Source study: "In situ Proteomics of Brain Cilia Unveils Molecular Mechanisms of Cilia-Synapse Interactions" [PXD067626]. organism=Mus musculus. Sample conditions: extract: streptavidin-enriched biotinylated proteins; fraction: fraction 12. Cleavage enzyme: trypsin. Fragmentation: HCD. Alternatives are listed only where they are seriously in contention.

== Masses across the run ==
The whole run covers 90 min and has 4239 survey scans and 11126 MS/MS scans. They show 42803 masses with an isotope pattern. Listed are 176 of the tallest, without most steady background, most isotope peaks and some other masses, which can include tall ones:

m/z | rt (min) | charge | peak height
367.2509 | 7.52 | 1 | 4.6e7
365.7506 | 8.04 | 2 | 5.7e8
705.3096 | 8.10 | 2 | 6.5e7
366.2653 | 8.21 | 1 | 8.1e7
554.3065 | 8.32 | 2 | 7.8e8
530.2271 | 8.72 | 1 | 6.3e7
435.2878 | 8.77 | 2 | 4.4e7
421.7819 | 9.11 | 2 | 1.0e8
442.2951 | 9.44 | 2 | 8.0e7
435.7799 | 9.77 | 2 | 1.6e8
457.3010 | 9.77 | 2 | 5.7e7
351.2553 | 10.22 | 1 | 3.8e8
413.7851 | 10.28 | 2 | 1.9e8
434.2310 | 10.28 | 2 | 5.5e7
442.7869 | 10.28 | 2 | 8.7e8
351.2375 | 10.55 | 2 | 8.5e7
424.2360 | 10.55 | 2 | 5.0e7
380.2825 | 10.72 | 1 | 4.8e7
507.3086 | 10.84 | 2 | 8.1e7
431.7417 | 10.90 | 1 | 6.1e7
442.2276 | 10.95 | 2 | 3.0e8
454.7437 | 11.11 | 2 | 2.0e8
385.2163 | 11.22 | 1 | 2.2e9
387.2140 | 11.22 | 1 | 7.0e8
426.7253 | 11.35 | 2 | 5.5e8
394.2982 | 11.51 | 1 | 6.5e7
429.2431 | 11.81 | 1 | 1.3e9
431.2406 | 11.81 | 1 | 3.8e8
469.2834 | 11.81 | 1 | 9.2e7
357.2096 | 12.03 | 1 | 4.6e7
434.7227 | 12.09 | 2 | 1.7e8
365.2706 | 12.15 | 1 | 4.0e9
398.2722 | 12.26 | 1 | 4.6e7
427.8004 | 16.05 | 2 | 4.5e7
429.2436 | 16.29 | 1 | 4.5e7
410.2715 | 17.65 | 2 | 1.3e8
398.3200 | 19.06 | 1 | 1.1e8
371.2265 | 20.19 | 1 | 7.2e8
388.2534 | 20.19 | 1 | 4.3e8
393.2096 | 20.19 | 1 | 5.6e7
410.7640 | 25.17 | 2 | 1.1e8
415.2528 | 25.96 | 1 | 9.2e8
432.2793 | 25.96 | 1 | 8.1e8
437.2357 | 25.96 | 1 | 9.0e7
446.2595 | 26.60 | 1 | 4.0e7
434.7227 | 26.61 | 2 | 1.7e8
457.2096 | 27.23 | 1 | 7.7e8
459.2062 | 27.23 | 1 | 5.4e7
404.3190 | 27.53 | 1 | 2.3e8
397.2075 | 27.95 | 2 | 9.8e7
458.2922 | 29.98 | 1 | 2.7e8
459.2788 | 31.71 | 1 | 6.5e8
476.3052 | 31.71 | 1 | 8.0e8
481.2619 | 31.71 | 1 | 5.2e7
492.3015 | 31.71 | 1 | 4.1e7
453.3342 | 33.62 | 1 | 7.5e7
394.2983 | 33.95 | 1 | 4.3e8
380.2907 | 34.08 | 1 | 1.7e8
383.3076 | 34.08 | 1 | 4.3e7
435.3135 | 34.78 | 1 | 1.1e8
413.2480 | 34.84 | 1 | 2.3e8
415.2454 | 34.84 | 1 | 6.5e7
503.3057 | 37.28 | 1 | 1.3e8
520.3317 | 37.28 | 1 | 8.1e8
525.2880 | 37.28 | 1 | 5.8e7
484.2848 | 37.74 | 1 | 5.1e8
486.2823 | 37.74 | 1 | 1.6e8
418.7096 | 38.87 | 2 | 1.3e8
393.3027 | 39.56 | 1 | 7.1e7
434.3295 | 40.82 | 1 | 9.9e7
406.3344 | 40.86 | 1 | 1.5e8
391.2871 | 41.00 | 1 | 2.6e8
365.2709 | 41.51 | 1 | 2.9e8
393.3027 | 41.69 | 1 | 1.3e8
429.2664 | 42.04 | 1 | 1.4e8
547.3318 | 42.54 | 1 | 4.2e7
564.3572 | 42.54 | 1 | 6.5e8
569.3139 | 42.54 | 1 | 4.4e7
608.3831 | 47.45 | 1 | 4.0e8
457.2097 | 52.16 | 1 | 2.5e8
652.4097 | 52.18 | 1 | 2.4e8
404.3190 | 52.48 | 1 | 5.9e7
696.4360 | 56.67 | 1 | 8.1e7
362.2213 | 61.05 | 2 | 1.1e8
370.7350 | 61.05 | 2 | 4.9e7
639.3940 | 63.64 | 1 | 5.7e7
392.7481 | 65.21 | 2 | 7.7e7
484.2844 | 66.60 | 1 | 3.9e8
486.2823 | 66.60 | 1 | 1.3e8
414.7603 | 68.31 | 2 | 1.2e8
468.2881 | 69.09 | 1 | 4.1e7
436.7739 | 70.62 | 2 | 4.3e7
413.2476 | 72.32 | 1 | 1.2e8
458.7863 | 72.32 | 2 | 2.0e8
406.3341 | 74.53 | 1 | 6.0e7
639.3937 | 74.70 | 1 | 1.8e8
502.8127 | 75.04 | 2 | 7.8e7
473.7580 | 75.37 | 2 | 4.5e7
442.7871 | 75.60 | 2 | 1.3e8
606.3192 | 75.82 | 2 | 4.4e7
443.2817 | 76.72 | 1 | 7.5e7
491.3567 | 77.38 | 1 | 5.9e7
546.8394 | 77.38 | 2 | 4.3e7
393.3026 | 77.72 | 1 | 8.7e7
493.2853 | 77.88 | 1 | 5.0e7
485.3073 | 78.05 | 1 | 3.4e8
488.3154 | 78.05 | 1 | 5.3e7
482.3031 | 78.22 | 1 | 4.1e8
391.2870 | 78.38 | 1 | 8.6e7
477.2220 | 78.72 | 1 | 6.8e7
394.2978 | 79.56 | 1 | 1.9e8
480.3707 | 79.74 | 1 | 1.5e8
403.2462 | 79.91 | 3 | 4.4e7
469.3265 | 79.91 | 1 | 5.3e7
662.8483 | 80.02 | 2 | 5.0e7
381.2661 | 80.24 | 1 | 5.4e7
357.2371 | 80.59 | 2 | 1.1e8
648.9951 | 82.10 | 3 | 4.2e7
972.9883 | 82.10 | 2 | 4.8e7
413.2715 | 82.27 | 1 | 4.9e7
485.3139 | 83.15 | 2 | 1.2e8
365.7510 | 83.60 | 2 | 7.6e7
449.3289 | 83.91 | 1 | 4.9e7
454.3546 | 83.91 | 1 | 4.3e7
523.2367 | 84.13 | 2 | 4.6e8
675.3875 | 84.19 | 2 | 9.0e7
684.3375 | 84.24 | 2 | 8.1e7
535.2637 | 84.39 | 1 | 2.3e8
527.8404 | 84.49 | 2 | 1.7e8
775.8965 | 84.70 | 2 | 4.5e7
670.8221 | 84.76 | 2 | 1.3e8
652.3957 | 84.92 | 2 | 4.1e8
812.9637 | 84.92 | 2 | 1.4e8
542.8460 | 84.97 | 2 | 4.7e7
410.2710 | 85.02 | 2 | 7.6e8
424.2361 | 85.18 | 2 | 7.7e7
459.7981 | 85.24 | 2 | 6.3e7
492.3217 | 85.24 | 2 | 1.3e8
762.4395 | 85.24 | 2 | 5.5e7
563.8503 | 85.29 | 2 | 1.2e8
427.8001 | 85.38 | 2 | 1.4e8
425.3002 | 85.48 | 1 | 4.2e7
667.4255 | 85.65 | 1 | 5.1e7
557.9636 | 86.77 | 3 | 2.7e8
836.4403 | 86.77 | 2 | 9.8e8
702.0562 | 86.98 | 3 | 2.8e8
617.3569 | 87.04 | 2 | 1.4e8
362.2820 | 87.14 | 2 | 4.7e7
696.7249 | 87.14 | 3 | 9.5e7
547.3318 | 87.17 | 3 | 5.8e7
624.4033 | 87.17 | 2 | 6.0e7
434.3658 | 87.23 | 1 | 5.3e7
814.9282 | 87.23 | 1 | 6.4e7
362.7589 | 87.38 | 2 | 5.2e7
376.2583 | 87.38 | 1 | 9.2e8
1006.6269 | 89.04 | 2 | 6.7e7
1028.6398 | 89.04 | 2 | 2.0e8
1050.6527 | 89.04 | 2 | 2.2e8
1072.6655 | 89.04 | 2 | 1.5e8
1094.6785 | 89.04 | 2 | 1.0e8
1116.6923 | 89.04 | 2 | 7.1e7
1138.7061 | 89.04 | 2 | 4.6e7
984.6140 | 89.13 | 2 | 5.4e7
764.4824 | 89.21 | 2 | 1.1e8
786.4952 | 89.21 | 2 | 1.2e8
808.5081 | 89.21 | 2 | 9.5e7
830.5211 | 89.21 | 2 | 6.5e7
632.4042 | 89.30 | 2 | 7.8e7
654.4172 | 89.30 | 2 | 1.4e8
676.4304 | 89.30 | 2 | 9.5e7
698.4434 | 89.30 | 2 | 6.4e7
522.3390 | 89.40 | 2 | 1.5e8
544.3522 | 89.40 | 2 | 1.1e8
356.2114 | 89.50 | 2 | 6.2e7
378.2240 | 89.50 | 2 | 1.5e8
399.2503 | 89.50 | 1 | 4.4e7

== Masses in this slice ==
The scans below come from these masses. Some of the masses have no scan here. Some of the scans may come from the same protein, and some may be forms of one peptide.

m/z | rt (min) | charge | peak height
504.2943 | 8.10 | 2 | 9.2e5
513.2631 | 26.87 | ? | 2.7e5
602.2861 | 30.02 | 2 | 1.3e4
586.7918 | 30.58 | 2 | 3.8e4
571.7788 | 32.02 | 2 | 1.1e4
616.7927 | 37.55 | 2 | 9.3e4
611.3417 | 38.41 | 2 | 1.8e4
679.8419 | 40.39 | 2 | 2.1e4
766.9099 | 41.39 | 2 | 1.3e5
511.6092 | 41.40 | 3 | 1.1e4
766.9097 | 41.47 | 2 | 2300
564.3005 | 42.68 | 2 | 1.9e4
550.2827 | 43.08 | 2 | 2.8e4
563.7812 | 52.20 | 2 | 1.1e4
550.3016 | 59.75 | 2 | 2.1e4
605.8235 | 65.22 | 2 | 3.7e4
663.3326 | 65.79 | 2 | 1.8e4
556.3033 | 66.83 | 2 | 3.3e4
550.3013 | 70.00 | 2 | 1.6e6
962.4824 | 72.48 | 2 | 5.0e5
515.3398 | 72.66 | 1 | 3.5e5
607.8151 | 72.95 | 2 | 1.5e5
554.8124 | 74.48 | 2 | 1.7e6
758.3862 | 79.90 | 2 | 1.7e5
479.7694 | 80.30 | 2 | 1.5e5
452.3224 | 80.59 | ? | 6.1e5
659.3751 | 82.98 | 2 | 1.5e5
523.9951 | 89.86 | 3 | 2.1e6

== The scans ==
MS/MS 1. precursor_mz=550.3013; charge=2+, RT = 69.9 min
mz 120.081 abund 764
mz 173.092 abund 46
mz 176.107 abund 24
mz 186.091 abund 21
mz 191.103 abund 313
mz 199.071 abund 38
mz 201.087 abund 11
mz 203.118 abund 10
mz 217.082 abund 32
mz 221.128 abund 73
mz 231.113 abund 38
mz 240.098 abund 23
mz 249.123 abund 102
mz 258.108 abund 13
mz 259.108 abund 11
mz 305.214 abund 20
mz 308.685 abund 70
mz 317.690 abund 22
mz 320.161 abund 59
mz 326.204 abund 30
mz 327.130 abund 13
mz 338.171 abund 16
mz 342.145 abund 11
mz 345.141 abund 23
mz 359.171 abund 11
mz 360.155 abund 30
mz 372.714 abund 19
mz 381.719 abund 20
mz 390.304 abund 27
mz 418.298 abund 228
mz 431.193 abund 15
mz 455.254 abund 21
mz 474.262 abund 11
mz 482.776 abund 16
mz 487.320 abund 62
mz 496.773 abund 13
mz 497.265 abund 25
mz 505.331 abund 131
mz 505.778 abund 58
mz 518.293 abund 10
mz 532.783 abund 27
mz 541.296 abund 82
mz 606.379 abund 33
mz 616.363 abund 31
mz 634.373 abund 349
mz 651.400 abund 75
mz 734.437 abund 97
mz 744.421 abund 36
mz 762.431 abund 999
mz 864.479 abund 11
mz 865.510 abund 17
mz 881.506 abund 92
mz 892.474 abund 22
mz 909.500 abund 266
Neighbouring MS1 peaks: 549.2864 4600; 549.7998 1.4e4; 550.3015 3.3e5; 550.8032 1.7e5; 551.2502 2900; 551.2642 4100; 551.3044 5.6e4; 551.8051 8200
Top candidate: (tmtpro)-ISEQFTA (98%)
Interpreted peaks: 762.431 b(4) | 120.081 immonium F | 634.373 b(3) | 191.103 y(2) | 909.500 b(5) | 418.298 b(1) | 505.331 b(2) | 249.123 internal FT | 734.437 a(4) | 881.506 a(5) | 541.296 parent-18(2+) | 221.128 internal FT-28 | 487.320 b(2)-18 | 320.161 y(3)-18 | 173.092 y(2)-18 | 199.071 internal SE-18 | 231.113 internal FT-18 | 744.421 b(4)-18 | 606.379 a(3) | 217.082 internal SE | 616.363 b(3)-18 | 390.304 a(1) | 345.141 internal SEQ | 240.098 internal EQ-18 | 892.474 b(5)-17 | 305.214 intact tag | 338.171 y(3) | 258.108 internal EQ | 327.130 internal SEQ-18

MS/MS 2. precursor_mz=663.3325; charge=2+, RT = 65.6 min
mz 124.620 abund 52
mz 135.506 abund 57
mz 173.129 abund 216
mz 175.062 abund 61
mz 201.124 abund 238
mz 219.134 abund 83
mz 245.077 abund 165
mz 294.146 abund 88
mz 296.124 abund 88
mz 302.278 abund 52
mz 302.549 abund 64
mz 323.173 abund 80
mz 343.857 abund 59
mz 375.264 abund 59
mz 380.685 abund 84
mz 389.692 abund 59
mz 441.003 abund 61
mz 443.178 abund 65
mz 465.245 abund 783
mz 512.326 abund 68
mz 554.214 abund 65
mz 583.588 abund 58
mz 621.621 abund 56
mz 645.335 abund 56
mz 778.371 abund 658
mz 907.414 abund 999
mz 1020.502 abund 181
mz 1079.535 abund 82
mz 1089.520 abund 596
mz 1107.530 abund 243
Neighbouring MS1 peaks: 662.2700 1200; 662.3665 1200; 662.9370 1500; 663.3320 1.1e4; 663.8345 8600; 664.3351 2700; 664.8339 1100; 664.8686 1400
Top candidate: (tmtpro)-C(cam)PTDELSLS (99%)
Interpreted peaks: 907.414 b(5) | 465.245 b(1) | 778.371 b(4) | 1089.520 b(7)-18 | 1107.530 b(7) | 201.124 y(2)-18 | 1020.502 b(6) | 245.077 internal DE | 219.134 y(2) | 1079.535 a(7) | 443.178 internal PTDE | 645.335 b(3)-18

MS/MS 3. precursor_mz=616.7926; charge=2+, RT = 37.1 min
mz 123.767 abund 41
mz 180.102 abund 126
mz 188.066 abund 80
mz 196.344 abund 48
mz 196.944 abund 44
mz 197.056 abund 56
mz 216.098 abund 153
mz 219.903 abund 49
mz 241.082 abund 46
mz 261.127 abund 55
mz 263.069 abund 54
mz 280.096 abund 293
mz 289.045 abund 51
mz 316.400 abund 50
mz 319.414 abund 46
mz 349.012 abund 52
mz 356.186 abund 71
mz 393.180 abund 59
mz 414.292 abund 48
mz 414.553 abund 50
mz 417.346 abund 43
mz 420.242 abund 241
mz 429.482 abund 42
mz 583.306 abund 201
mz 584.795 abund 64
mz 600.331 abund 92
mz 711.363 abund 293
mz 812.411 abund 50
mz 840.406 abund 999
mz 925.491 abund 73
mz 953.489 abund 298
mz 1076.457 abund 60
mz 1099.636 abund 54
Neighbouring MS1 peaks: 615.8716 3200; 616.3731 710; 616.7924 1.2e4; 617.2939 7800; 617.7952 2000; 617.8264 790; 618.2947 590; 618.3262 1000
Top candidate: (tmtpro)-DYQELM(ox)N (99%)
Interpreted peaks: 840.406 b(4) | 953.489 b(5) | 711.363 b(3) | 280.096 y(2) | 420.242 b(1) | 583.306 b(2) | 216.098 y(2)-64 | 925.491 a(5) | 584.795 parent-64(2+) | 393.180 y(3) | 261.127 internal LM(ox) | 263.069 y(2)-17 | 812.411 a(4)

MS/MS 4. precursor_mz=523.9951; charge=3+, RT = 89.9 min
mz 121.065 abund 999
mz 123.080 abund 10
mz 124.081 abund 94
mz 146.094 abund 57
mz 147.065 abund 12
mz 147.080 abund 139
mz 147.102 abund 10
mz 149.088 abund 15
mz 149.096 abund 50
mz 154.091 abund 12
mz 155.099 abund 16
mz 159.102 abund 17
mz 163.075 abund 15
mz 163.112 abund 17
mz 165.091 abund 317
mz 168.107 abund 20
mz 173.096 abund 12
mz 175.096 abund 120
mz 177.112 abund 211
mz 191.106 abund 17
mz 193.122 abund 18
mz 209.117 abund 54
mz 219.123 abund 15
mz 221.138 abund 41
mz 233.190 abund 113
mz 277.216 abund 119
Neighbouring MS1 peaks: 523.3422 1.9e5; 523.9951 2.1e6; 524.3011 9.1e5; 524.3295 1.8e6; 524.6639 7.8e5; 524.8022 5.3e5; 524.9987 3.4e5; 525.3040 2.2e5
Top candidate: unassigned

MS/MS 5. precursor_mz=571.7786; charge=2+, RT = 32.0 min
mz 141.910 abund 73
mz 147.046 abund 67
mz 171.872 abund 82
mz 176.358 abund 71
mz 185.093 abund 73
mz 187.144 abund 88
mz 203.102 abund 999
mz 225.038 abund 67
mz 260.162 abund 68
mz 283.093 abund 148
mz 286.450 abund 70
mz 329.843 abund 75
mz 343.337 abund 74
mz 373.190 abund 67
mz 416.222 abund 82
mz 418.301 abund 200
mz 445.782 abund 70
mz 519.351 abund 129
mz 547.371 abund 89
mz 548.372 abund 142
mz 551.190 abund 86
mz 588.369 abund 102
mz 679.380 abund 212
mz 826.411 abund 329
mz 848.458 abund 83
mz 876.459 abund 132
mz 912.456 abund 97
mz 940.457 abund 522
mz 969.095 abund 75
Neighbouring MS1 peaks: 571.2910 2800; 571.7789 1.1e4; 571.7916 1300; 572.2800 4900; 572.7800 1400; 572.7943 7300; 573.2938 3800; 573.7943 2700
Top candidate: (tmtpro)-ITC(cam)M(ox)NPS (99%)
Interpreted peaks: 203.102 y(2) | 940.457 b(5) | 826.411 b(4) | 679.380 b(3) | 418.301 b(1) | 876.459 b(5)-64 | 519.351 b(2) | 185.093 y(2)-18

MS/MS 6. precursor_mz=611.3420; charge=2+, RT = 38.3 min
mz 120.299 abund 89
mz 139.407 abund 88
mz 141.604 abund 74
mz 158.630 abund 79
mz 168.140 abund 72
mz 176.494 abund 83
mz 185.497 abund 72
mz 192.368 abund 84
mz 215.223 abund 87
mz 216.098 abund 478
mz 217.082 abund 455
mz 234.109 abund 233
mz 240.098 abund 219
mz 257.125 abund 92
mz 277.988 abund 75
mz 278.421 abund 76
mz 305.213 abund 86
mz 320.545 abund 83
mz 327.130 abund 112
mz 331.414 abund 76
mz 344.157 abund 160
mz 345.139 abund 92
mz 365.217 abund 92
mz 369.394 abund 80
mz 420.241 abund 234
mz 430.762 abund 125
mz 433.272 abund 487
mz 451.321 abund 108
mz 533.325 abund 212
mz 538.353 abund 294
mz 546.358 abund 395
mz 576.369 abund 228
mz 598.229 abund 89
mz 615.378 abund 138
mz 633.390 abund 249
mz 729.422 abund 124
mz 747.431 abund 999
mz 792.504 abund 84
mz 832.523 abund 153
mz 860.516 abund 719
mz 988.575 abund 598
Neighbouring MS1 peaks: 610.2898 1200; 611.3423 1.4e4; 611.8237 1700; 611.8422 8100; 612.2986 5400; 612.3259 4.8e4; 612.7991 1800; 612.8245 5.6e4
Top candidate: (tmtpro)-QISNLQQS (99%)
Interpreted peaks: 747.431 b(4) | 860.516 b(5) | 988.575 b(6) | 433.272 b(1) | 216.098 y(2)-18 | 217.082 y(2)-17 | 546.358 b(2) | 633.390 b(3) | 234.109 y(2) | 344.157 y(3)-18 | 832.523 a(5) | 615.378 b(3)-18 | 729.422 b(4)-18 | 345.139 y(3)-17 | 257.125 internal QQ | 305.213 intact tag

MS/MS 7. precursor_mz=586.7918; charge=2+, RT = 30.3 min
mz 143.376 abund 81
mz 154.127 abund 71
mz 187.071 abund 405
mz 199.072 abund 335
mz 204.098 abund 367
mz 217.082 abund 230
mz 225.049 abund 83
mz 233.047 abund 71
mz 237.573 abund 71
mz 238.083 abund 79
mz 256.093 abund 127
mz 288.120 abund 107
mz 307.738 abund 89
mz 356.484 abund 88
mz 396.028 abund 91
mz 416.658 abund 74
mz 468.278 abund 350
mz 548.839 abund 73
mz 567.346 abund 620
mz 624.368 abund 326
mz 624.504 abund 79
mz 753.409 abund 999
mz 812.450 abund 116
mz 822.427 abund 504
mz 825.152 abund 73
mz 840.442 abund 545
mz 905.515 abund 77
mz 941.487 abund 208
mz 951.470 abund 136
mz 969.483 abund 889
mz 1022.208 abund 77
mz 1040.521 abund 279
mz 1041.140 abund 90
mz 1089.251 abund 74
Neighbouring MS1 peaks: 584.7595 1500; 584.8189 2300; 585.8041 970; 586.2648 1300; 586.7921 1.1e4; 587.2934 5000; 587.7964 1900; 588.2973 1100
Top candidate: (tmtpro)-YVGESEAN (99%)
Interpreted peaks: 753.409 b(4) | 969.483 b(6) | 567.346 b(2) | 840.442 b(5) | 822.427 b(5)-18 | 187.071 y(2)-17 | 204.098 y(2) | 468.278 b(1) | 199.072 internal ES-18 | 624.368 b(3) | 1040.521 b(7) | 217.082 internal ES | 941.487 a(6) | 951.470 b(6)-18 | 812.450 a(5) | 288.120 internal SEA

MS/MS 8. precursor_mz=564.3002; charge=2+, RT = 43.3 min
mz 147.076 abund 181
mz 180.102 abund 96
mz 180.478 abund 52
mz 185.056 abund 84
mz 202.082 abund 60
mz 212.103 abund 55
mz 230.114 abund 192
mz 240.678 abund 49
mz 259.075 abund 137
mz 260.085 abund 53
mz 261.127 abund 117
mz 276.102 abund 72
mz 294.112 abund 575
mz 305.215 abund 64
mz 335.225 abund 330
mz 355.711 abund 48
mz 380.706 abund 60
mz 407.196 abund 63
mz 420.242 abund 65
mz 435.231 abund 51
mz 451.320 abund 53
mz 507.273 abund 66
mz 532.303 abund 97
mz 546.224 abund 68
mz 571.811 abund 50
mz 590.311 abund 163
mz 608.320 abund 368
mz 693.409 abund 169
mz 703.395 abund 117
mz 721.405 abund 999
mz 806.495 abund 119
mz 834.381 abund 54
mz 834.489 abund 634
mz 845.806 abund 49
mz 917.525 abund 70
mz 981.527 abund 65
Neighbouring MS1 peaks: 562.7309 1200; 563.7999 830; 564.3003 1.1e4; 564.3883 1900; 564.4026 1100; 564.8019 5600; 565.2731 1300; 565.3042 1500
Top candidate: (tmtpro)-DSTLIM(ox)Q (99%)
Interpreted peaks: 721.405 b(4) | 834.489 b(5) | 294.112 y(2) | 608.320 b(3) | 230.114 y(2)-64 | 147.076 y(1) | 693.409 a(4) | 590.311 b(3)-18 | 806.495 a(5) | 261.127 internal IM(ox) | 703.395 b(4)-18 | 532.303 parent-64(2+) | 276.102 y(2)-18 | 917.525 b(6)-64 | 507.273 b(2) | 981.527 b(6) | 420.242 b(1) | 305.215 intact tag | 407.196 y(3)

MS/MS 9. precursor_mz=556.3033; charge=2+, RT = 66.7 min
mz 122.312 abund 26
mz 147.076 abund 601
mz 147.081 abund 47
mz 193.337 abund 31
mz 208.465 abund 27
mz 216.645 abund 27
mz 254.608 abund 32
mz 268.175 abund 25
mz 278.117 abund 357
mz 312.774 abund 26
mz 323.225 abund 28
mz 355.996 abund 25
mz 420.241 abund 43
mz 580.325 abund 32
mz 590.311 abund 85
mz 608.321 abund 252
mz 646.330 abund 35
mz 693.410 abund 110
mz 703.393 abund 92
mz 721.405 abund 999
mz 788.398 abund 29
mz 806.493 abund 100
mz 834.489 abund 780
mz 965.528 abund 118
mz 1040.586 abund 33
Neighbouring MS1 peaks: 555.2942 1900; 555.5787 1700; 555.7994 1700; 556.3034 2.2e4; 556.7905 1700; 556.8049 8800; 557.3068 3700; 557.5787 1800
Against scan 8, this peptide measures about 15.99 Da lighter. The peaks in common include that scan's b(1), b(3), b(4), b(5) and y(1). Moved by the same mass: that scan's b(6) to 965.528, y(2) to 278.117.
Top candidate: (tmtpro)-DSTLIMQ (98%)
Interpreted peaks: 721.405 b(4) | 834.489 b(5) | 147.076 y(1) | 278.117 y(2) | 608.321 b(3) | 965.528 b(6) | 693.410 a(4) | 806.493 a(5) | 703.393 b(4)-18 | 590.311 b(3)-18 | 420.241 b(1) | 580.325 a(3)

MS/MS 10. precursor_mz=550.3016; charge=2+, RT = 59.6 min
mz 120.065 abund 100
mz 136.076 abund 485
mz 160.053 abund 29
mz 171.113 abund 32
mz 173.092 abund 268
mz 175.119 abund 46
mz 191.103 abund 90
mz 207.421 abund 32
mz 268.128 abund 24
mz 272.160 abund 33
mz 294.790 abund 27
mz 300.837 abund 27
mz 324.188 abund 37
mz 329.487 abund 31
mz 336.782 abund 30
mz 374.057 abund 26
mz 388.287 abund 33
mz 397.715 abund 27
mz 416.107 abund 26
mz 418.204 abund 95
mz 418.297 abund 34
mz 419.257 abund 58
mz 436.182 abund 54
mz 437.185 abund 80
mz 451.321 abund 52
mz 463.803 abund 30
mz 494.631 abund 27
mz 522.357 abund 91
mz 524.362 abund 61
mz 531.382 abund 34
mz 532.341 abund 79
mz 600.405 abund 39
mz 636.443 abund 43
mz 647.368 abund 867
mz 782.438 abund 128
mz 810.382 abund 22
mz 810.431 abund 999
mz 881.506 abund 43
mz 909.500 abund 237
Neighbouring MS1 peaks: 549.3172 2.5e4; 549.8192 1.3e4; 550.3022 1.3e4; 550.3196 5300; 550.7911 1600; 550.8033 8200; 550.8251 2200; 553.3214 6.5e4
Top candidate: (tmtpro)-NLDYVAT (99%)
Interpreted peaks: 810.431 b(4) | 647.368 b(3) | 136.076 immonium Y | 173.092 y(2)-18 | 909.500 b(5) | 782.438 a(4) | 120.065 y(1) | 191.103 y(2) | 532.341 b(2) | 419.257 b(1) | 881.506 a(5) | 272.160 y(3)-18 | 171.113 internal VA

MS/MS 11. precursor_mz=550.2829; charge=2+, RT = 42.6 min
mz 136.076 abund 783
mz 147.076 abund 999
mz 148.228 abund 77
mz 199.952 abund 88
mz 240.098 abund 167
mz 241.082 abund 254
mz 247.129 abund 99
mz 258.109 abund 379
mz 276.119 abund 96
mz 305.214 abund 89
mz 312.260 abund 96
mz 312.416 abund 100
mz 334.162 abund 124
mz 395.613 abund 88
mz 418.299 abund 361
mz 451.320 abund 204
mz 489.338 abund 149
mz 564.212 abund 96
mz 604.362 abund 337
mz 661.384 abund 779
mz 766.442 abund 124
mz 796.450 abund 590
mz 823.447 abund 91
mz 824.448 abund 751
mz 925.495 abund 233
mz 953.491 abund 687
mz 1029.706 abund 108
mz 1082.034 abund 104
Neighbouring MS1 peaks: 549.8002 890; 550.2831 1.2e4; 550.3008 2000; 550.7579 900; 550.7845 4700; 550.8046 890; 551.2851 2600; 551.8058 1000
Top candidate: (tmtpro)-IADGYEQ (99%)
Interpreted peaks: 147.076 y(1) | 136.076 immonium Y | 661.384 b(4) | 824.448 b(5) | 953.491 b(6) | 796.450 a(5) | 258.109 y(2)-18 | 418.299 b(1) | 604.362 b(3) | 925.495 a(6) | 489.338 b(2) | 276.119 y(2) | 305.214 intact tag

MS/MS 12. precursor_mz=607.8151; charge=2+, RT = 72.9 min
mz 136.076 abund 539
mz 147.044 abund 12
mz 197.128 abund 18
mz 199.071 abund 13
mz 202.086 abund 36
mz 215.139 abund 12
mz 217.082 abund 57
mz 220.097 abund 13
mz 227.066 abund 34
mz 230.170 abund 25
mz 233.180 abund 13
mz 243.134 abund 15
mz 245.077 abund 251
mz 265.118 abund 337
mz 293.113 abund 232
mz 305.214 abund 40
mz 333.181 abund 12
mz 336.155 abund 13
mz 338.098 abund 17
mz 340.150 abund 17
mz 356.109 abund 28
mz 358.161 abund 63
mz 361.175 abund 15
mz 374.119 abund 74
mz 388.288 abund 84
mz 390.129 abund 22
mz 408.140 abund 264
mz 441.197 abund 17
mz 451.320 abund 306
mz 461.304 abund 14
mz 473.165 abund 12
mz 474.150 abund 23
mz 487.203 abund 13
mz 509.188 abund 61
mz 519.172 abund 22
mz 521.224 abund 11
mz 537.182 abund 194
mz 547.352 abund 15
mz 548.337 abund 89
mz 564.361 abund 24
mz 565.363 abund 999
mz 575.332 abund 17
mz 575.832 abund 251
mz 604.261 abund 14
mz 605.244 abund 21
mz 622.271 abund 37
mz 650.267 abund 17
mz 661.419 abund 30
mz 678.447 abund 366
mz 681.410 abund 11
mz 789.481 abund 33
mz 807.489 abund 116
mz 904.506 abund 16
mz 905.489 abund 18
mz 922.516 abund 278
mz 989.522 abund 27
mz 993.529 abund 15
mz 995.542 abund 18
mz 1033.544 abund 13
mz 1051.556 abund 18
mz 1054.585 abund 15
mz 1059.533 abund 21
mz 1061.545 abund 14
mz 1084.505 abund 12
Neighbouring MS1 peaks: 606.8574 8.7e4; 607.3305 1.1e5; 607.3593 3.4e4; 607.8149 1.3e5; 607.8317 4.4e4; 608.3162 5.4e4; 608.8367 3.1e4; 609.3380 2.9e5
Top candidate: YEDEINK(tmtpro) (99%)
Interpreted peaks: 565.363 y(2) | 136.076 immonium Y | 678.447 y(3) | 265.118 a(2) | 451.320 y(1) | 922.516 y(5) | 408.140 b(3) | 245.077 internal ED | 293.113 b(2) | 537.182 b(4) | 807.489 y(4) | 548.337 y(2)-17 | 374.119 internal EDE | 358.161 internal DEI | 509.188 a(4) | 217.082 internal ED-28 | 305.214 intact tag | 622.271 a(5) | 227.066 internal ED-18 | 789.481 y(4)-18 | 661.419 y(3)-17 | 356.109 internal EDE-18 | 519.172 b(4)-18 | 390.129 b(3)-18 | 905.489 y(5)-17 | 1051.556 y(6) | 650.267 b(5) | 340.150 internal DEI-18 | 904.506 y(5)-18 | 547.352 y(2)-18 | 243.134 internal EI | 487.203 internal EDEI | 1033.544 y(6)-18 | 215.139 internal EI-28

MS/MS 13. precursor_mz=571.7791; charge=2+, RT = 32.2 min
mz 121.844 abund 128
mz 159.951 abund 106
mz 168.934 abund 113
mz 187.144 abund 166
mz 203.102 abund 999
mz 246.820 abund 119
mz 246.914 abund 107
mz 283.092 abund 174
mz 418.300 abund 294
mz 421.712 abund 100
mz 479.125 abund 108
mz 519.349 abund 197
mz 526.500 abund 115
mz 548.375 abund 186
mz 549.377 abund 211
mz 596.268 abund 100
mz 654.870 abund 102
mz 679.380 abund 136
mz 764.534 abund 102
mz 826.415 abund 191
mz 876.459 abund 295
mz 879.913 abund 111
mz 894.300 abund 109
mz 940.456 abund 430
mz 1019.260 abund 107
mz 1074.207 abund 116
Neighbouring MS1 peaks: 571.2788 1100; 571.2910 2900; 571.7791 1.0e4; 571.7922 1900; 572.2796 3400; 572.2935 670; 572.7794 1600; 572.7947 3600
The same precursor as scan 5 and at about the same time. Shared peaks include scan 5's b(1), b(2), b(3), b(4), b(5) and y(2).
Top candidate: (tmtpro)-ITC(cam)M(ox)NPS (99%)
Interpreted peaks: 203.102 y(2) | 940.456 b(5) | 876.459 b(5)-64 | 418.300 b(1) | 519.349 b(2) | 826.415 b(4) | 679.380 b(3)

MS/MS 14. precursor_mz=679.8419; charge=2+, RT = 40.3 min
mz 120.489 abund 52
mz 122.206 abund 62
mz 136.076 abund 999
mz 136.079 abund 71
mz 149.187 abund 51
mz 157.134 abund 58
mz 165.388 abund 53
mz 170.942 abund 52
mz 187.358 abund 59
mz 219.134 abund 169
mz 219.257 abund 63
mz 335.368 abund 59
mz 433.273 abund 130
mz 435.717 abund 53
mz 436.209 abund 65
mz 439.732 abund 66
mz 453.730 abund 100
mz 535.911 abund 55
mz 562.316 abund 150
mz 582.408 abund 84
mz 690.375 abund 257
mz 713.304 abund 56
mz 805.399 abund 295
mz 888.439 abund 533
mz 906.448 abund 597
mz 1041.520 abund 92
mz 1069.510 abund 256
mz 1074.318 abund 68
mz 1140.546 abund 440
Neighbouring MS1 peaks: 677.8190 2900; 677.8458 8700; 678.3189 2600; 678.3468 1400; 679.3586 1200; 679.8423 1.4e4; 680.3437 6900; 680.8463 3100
Top candidate: (tmtpro)-QEQDTYALS (99%)
Interpreted peaks: 136.076 immonium Y | 906.448 b(5) | 888.439 b(5)-18 | 1140.546 b(7) | 805.399 b(4) | 690.375 b(3) | 1069.510 b(6) | 219.134 y(2) | 562.316 b(2) | 433.273 b(1) | 1041.520 a(6)

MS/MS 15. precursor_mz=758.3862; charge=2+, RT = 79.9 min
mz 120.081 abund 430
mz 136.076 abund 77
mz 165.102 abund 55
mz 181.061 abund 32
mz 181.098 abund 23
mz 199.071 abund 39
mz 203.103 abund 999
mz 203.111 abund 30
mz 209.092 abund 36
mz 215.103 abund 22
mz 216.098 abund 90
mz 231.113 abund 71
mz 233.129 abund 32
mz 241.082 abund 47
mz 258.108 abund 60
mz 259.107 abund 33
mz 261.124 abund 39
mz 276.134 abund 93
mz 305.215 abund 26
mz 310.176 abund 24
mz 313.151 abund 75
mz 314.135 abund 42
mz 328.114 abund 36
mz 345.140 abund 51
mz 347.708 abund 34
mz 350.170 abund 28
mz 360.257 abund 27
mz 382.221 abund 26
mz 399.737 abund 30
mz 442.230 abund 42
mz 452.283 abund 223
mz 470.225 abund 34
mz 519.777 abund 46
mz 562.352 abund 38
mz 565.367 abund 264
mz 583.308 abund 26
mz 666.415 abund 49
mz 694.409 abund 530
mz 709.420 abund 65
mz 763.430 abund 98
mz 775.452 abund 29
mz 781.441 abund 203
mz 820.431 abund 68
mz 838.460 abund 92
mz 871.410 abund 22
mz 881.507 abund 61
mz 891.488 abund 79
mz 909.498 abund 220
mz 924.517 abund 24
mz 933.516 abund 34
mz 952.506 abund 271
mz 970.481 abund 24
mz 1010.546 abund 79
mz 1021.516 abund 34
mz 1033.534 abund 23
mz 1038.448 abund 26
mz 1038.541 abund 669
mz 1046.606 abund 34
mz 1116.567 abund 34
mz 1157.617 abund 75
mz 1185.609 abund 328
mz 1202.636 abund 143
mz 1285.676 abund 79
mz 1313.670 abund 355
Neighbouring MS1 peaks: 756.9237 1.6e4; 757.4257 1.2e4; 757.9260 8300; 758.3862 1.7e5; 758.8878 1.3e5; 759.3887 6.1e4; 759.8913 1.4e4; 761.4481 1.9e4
Top candidate: (tmtpro)-FLESQEFQPS (99%)
Interpreted peaks: 203.103 y(2) | 1038.541 b(6) | 694.409 b(3) | 120.081 immonium F | 1313.670 b(8) | 1185.609 b(7) | 565.367 b(2) | 452.283 b(1) | 909.498 b(5) | 781.441 b(4) | 763.430 b(4)-18 | 276.134 internal FQ | 216.098 internal SQ | 891.488 b(5)-18 | 1010.546 a(6) | 1285.676 a(8) | 313.151 y(3)-18 | 1157.617 a(7) | 881.507 a(5) | 258.108 internal QE | 345.140 internal ESQ | 666.415 a(3) | 314.135 y(3)-17 | 1021.516 b(6)-17 | 305.215 intact tag

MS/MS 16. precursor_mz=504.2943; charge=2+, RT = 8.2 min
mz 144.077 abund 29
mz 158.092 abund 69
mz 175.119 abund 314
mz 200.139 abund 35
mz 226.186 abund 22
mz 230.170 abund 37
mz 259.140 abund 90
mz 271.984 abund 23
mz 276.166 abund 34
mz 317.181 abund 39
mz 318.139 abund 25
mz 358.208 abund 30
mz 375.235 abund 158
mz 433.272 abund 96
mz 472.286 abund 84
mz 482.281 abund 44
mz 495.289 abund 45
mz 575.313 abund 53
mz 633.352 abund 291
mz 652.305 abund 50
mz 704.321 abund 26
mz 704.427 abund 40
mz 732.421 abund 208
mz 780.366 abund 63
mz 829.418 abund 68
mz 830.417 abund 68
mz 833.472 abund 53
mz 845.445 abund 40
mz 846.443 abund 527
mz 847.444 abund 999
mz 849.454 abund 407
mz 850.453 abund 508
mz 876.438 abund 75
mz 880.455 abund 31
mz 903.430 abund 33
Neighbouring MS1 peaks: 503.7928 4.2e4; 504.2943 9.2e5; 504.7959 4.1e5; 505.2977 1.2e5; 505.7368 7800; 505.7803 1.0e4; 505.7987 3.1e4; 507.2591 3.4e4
Top candidate: unknown

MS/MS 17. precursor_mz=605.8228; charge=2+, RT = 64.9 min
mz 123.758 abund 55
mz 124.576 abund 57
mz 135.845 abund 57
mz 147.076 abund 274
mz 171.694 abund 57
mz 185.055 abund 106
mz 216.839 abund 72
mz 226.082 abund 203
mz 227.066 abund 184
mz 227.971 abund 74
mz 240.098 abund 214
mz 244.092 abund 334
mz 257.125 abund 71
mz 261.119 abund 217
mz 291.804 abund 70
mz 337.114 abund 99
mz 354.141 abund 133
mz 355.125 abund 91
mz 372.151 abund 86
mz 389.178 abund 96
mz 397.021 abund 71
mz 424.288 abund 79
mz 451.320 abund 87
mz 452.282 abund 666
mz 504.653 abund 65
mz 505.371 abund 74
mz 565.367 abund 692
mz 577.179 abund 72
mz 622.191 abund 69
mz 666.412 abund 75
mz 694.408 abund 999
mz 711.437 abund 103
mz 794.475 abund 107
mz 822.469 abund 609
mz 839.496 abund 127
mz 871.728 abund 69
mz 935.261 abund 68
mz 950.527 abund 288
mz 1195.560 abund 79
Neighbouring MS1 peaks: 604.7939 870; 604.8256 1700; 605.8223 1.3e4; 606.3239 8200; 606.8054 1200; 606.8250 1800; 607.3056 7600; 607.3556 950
Top candidate: (tmtpro)-FLEQQNQ (99%)
Interpreted peaks: 694.408 b(3) | 565.367 b(2) | 452.282 b(1) | 822.469 b(4) | 244.092 y(2)-17 | 950.527 b(5) | 147.076 y(1) | 261.119 y(2) | 794.475 a(4) | 389.178 y(3) | 372.151 y(3)-17 | 424.288 a(1) | 666.412 a(3) | 257.125 internal QQ

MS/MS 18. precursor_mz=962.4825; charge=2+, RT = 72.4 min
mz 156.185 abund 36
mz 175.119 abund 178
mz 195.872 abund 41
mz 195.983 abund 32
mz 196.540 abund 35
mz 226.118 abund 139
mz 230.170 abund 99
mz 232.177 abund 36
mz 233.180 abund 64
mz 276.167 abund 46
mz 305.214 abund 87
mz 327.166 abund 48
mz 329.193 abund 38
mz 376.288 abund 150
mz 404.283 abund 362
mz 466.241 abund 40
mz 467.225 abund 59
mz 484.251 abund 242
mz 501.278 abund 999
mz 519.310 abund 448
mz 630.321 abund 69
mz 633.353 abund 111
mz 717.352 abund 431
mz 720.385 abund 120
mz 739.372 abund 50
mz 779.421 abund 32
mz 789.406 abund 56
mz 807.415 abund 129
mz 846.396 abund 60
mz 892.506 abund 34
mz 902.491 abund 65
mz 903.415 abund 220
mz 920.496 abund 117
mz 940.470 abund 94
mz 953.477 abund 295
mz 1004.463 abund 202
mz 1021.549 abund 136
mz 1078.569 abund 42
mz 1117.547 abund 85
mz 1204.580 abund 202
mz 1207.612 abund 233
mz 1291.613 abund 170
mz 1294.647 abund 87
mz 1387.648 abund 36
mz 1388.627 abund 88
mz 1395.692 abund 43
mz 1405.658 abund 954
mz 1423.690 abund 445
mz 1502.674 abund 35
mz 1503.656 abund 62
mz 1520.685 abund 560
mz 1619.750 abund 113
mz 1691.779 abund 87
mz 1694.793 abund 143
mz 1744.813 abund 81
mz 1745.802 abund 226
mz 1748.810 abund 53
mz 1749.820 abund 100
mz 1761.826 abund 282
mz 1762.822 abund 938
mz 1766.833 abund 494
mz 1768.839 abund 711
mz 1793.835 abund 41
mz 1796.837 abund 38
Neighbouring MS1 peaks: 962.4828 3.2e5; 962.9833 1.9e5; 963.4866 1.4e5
Top candidate: (tmtpro)-VDNSSLTGESEPQTR (99%)
Interpreted peaks: 501.278 y(4) | 1405.658 y(13) | 1520.685 y(14) | 519.310 b(2) | 1423.690 b(11) | 717.352 y(6) | 404.283 b(1) | 953.477 parent-18(2+) | 484.251 y(4)-17 | 1207.612 b(9) | 903.415 y(8) | 1004.463 y(9) | 1204.580 y(11) | 175.119 y(1) | 1291.613 y(12) | 376.288 a(1) | 226.118 internal PQ | 1021.549 b(7) | 807.415 b(5) | 720.385 b(4) | 920.496 b(6) | 633.353 b(3) | 1388.627 y(13)-17 | 1294.647 b(10) | 305.214 intact tag | 1117.547 y(10) | 630.321 y(5) | 902.491 b(6)-18 | 1503.656 y(14)-17 | 846.396 y(7) | 789.406 b(5)-18 | 327.166 internal PQT | 276.167 y(2) | 1395.692 a(11) | 1078.569 b(8) | 1387.648 y(13)-18 | 1502.674 y(14)-18 | 892.506 a(6) | 779.421 a(5)

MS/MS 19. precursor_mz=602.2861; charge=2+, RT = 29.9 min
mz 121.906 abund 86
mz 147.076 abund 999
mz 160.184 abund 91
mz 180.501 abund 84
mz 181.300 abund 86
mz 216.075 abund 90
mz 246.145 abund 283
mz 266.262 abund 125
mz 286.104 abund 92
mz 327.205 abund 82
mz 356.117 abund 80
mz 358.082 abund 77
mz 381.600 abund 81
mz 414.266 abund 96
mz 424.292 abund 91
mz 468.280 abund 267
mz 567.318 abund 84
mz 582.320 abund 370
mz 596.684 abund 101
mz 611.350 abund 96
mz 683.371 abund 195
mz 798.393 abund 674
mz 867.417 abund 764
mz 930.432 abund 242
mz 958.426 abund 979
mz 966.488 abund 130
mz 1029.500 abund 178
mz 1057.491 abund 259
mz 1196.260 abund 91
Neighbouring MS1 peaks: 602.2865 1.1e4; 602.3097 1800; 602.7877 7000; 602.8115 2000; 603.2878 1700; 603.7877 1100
Top candidate: (tmtpro)-YNTDC(cam)VQ (99%)
Interpreted peaks: 147.076 y(1) | 958.426 b(5) | 798.393 b(4) | 582.320 b(2) | 246.145 y(2) | 468.280 b(1) | 1057.491 b(6) | 930.432 a(5) | 683.371 b(3) | 1029.500 a(6)

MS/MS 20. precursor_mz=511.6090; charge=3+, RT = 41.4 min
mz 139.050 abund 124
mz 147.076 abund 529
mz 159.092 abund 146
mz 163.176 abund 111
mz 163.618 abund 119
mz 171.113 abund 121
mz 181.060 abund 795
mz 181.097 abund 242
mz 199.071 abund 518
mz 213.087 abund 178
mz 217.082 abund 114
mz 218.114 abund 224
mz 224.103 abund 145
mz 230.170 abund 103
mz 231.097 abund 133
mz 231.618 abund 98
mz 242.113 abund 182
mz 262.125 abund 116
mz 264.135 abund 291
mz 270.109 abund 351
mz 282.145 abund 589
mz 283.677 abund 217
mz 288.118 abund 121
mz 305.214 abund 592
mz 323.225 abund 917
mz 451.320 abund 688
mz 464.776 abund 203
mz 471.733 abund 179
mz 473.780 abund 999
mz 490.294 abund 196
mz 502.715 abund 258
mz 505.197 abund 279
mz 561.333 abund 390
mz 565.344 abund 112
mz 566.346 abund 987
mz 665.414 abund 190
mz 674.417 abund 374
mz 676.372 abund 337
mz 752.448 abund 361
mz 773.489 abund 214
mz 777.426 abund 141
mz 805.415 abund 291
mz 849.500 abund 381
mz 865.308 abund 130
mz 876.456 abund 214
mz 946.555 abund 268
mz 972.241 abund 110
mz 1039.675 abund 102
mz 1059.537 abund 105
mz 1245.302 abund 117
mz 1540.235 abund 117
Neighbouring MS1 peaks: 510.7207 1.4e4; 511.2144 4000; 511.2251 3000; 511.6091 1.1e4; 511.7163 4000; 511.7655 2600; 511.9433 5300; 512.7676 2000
Top candidate: (ac)-SSAPTTPPSVDK(tmtpro) (99%)
Interpreted peaks: 473.780 y(6)(2+) | 566.346 y(2) | 451.320 y(1) | 305.214 intact tag | 282.145 internal PPS | 199.071 b(2)-18 | 849.500 y(5) | 752.448 y(4) | 270.109 b(3)-18 | 264.135 internal PPS-18 | 946.555 y(6) | 283.677 y(2)(2+) | 464.776 y(6)-18(2+) | 665.414 y(3) | 288.118 b(3) | 217.082 b(2)

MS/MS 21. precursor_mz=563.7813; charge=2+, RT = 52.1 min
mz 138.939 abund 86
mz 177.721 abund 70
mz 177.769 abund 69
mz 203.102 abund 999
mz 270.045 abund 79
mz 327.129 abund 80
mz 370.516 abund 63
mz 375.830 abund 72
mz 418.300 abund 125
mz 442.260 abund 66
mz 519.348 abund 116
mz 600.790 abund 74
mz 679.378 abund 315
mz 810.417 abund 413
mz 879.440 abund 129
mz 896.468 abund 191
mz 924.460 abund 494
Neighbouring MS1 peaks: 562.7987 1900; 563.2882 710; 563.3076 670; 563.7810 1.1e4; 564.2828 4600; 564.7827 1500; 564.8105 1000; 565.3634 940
Compared with scan 5, this peptide measures about 15.99 Da lighter. Shared peaks include that scan's b(1), b(2), b(3) and y(2). Shifted by that mass: scan 5's b(4) to 810.417, b(5) to 924.460.
Top candidate: (tmtpro)-ITC(cam)MNPS (98%)
Interpreted peaks: 203.102 y(2) | 924.460 b(5) | 810.417 b(4) | 679.378 b(3) | 896.468 a(5) | 418.300 b(1) | 519.348 b(2)

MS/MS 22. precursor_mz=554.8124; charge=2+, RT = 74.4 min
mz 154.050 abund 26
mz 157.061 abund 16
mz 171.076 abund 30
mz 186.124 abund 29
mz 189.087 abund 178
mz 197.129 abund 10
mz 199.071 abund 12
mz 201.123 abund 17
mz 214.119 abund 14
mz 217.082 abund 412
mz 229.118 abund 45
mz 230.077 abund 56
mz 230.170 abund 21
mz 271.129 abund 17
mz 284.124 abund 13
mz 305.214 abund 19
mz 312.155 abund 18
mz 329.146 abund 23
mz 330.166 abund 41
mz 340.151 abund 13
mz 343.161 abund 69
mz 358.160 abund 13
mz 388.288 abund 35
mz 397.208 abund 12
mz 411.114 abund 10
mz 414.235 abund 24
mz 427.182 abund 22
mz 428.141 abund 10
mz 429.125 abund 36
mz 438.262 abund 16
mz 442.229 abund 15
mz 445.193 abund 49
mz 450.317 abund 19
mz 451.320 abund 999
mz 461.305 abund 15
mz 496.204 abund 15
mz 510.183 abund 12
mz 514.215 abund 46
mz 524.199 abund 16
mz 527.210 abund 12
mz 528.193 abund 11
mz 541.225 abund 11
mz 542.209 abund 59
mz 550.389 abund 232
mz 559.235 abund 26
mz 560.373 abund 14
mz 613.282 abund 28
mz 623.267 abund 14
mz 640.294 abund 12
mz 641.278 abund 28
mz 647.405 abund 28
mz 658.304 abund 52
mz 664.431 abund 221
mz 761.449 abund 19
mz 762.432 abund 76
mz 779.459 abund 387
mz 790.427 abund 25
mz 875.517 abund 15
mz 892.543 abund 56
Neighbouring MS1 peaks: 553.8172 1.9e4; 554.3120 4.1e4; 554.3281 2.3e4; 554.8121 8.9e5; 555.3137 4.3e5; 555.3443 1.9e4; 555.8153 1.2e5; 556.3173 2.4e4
Top candidate: SEIDNVK(tmtpro) (98%)
Interpreted peaks: 451.320 y(1) | 217.082 b(2) | 779.459 y(4) | 550.389 y(2) | 664.431 y(3) | 189.087 a(2) | 762.432 y(4)-17 | 343.161 internal IDN | 542.209 b(5)-17 | 892.543 y(5) | 230.077 internal DN | 658.304 b(6) | 445.193 b(4) | 229.118 internal ID | 330.166 b(3) | 186.124 internal NV-28 | 647.405 y(3)-17 | 641.278 b(6)-17 | 559.235 b(5) | 329.146 internal DNV | 427.182 b(4)-18 | 305.214 intact tag | 761.449 y(4)-18 | 312.155 b(3)-18 | 201.123 internal ID-28 | 438.262 y(5)-17(2+) | 875.517 y(5)-17 | 442.229 internal IDNV | 214.119 internal NV | 358.160 internal EID | 340.151 internal EID-18 | 640.294 b(6)-18 | 199.071 b(2)-18 | 541.225 b(5)-18

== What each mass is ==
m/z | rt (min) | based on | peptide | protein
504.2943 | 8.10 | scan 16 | unlabelled | -
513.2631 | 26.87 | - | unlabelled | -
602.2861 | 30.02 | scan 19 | (tmtpro)-YNTDC(cam)VQ | Atp1a3
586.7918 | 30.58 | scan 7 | (tmtpro)-YVGESEAN | Nsf
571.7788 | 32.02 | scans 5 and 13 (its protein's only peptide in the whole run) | (tmtpro)-ITC(cam)M(ox)NPS | Vcan (rests on one peptide)
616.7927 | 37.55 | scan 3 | (tmtpro)-DYQELM(ox)N | KRT1 of Homo sapiens (or a close relative), a contaminant
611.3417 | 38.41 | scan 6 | (tmtpro)-QISNLQQS | KRT1 of Homo sapiens (or a close relative), a contaminant
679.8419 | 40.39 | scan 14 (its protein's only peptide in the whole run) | (tmtpro)-QEQDTYALS | Acat1 (rests on one peptide)
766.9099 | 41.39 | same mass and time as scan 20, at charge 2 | (ac)-SSAPTTPPSVDK(tmtpro) | Ppp2r5e
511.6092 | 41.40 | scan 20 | (ac)-SSAPTTPPSVDK(tmtpro) | Ppp2r5e
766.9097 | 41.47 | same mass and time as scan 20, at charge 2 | (ac)-SSAPTTPPSVDK(tmtpro) | Ppp2r5e
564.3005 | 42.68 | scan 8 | (tmtpro)-DSTLIM(ox)Q | Ywhaz (or a close relative)
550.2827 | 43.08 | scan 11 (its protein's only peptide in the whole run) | (tmtpro)-IADGYEQ | Cct5 (rests on one peptide)
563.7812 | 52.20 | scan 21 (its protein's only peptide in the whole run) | (tmtpro)-ITC(cam)MNPS | Vcan (rests on one peptide)
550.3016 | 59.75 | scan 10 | (tmtpro)-NLDYVAT | Got1
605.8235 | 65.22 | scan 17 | (tmtpro)-FLEQQNQ | KRT1 of Homo sapiens (or a close relative), a contaminant
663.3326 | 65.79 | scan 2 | (tmtpro)-C(cam)PTDELSLS | Nsf
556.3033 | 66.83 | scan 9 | (tmtpro)-DSTLIMQ | Ywhaz (or a close relative)
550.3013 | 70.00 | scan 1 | (tmtpro)-ISEQFTA | Tubb4a (or a close relative)
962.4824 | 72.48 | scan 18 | (tmtpro)-VDNSSLTGESEPQTR | Atp1a3 (or a close relative)
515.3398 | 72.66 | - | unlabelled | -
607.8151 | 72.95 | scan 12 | YEDEINK(tmtpro) | KRT1 of Homo sapiens (or a close relative), a contaminant
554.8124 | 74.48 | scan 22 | SEIDNVK(tmtpro) | KRT1 of Homo sapiens (or a close relative), a contaminant
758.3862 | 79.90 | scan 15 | (tmtpro)-FLESQEFQPS | Ppp2r5e
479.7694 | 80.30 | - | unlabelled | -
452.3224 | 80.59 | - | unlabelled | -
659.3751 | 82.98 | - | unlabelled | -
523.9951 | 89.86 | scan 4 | unlabelled | -

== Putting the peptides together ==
- Scans 2 and 7: 2 peptides of Vesicle-fusing ATPase (Nsf, P46460). These scans cover residues 11-19 and 294-301 of its 744 residues.
- Scans 3, 6, 12, 17 and 22: 5 peptides of Keratin, type II cytoskeletal 1 (KRT1, P04264, Homo sapiens), a common contaminant. These scans cover residues 200-206, 270-276, 410-416, 418-425 and 464-470 of its 644 residues. 2 of the peptides could also come from a close relative.
- Scans 15 and 20: 2 peptides of Serine/threonine-protein phosphatase 2A 56 kDa regulatory subunit epsilon isoform (Ppp2r5e, Q61151). These scans cover residues 2-13 and 161-170 of its 467 residues.
- Scans 18 and 19: 2 peptides of Sodium/potassium-transporting ATPase subunit alpha-3 (Atp1a3, Q6PIC6). These scans cover residues 45-51 and 203-217 of its 1013 residues. 1 of the peptides could also come from a close relative.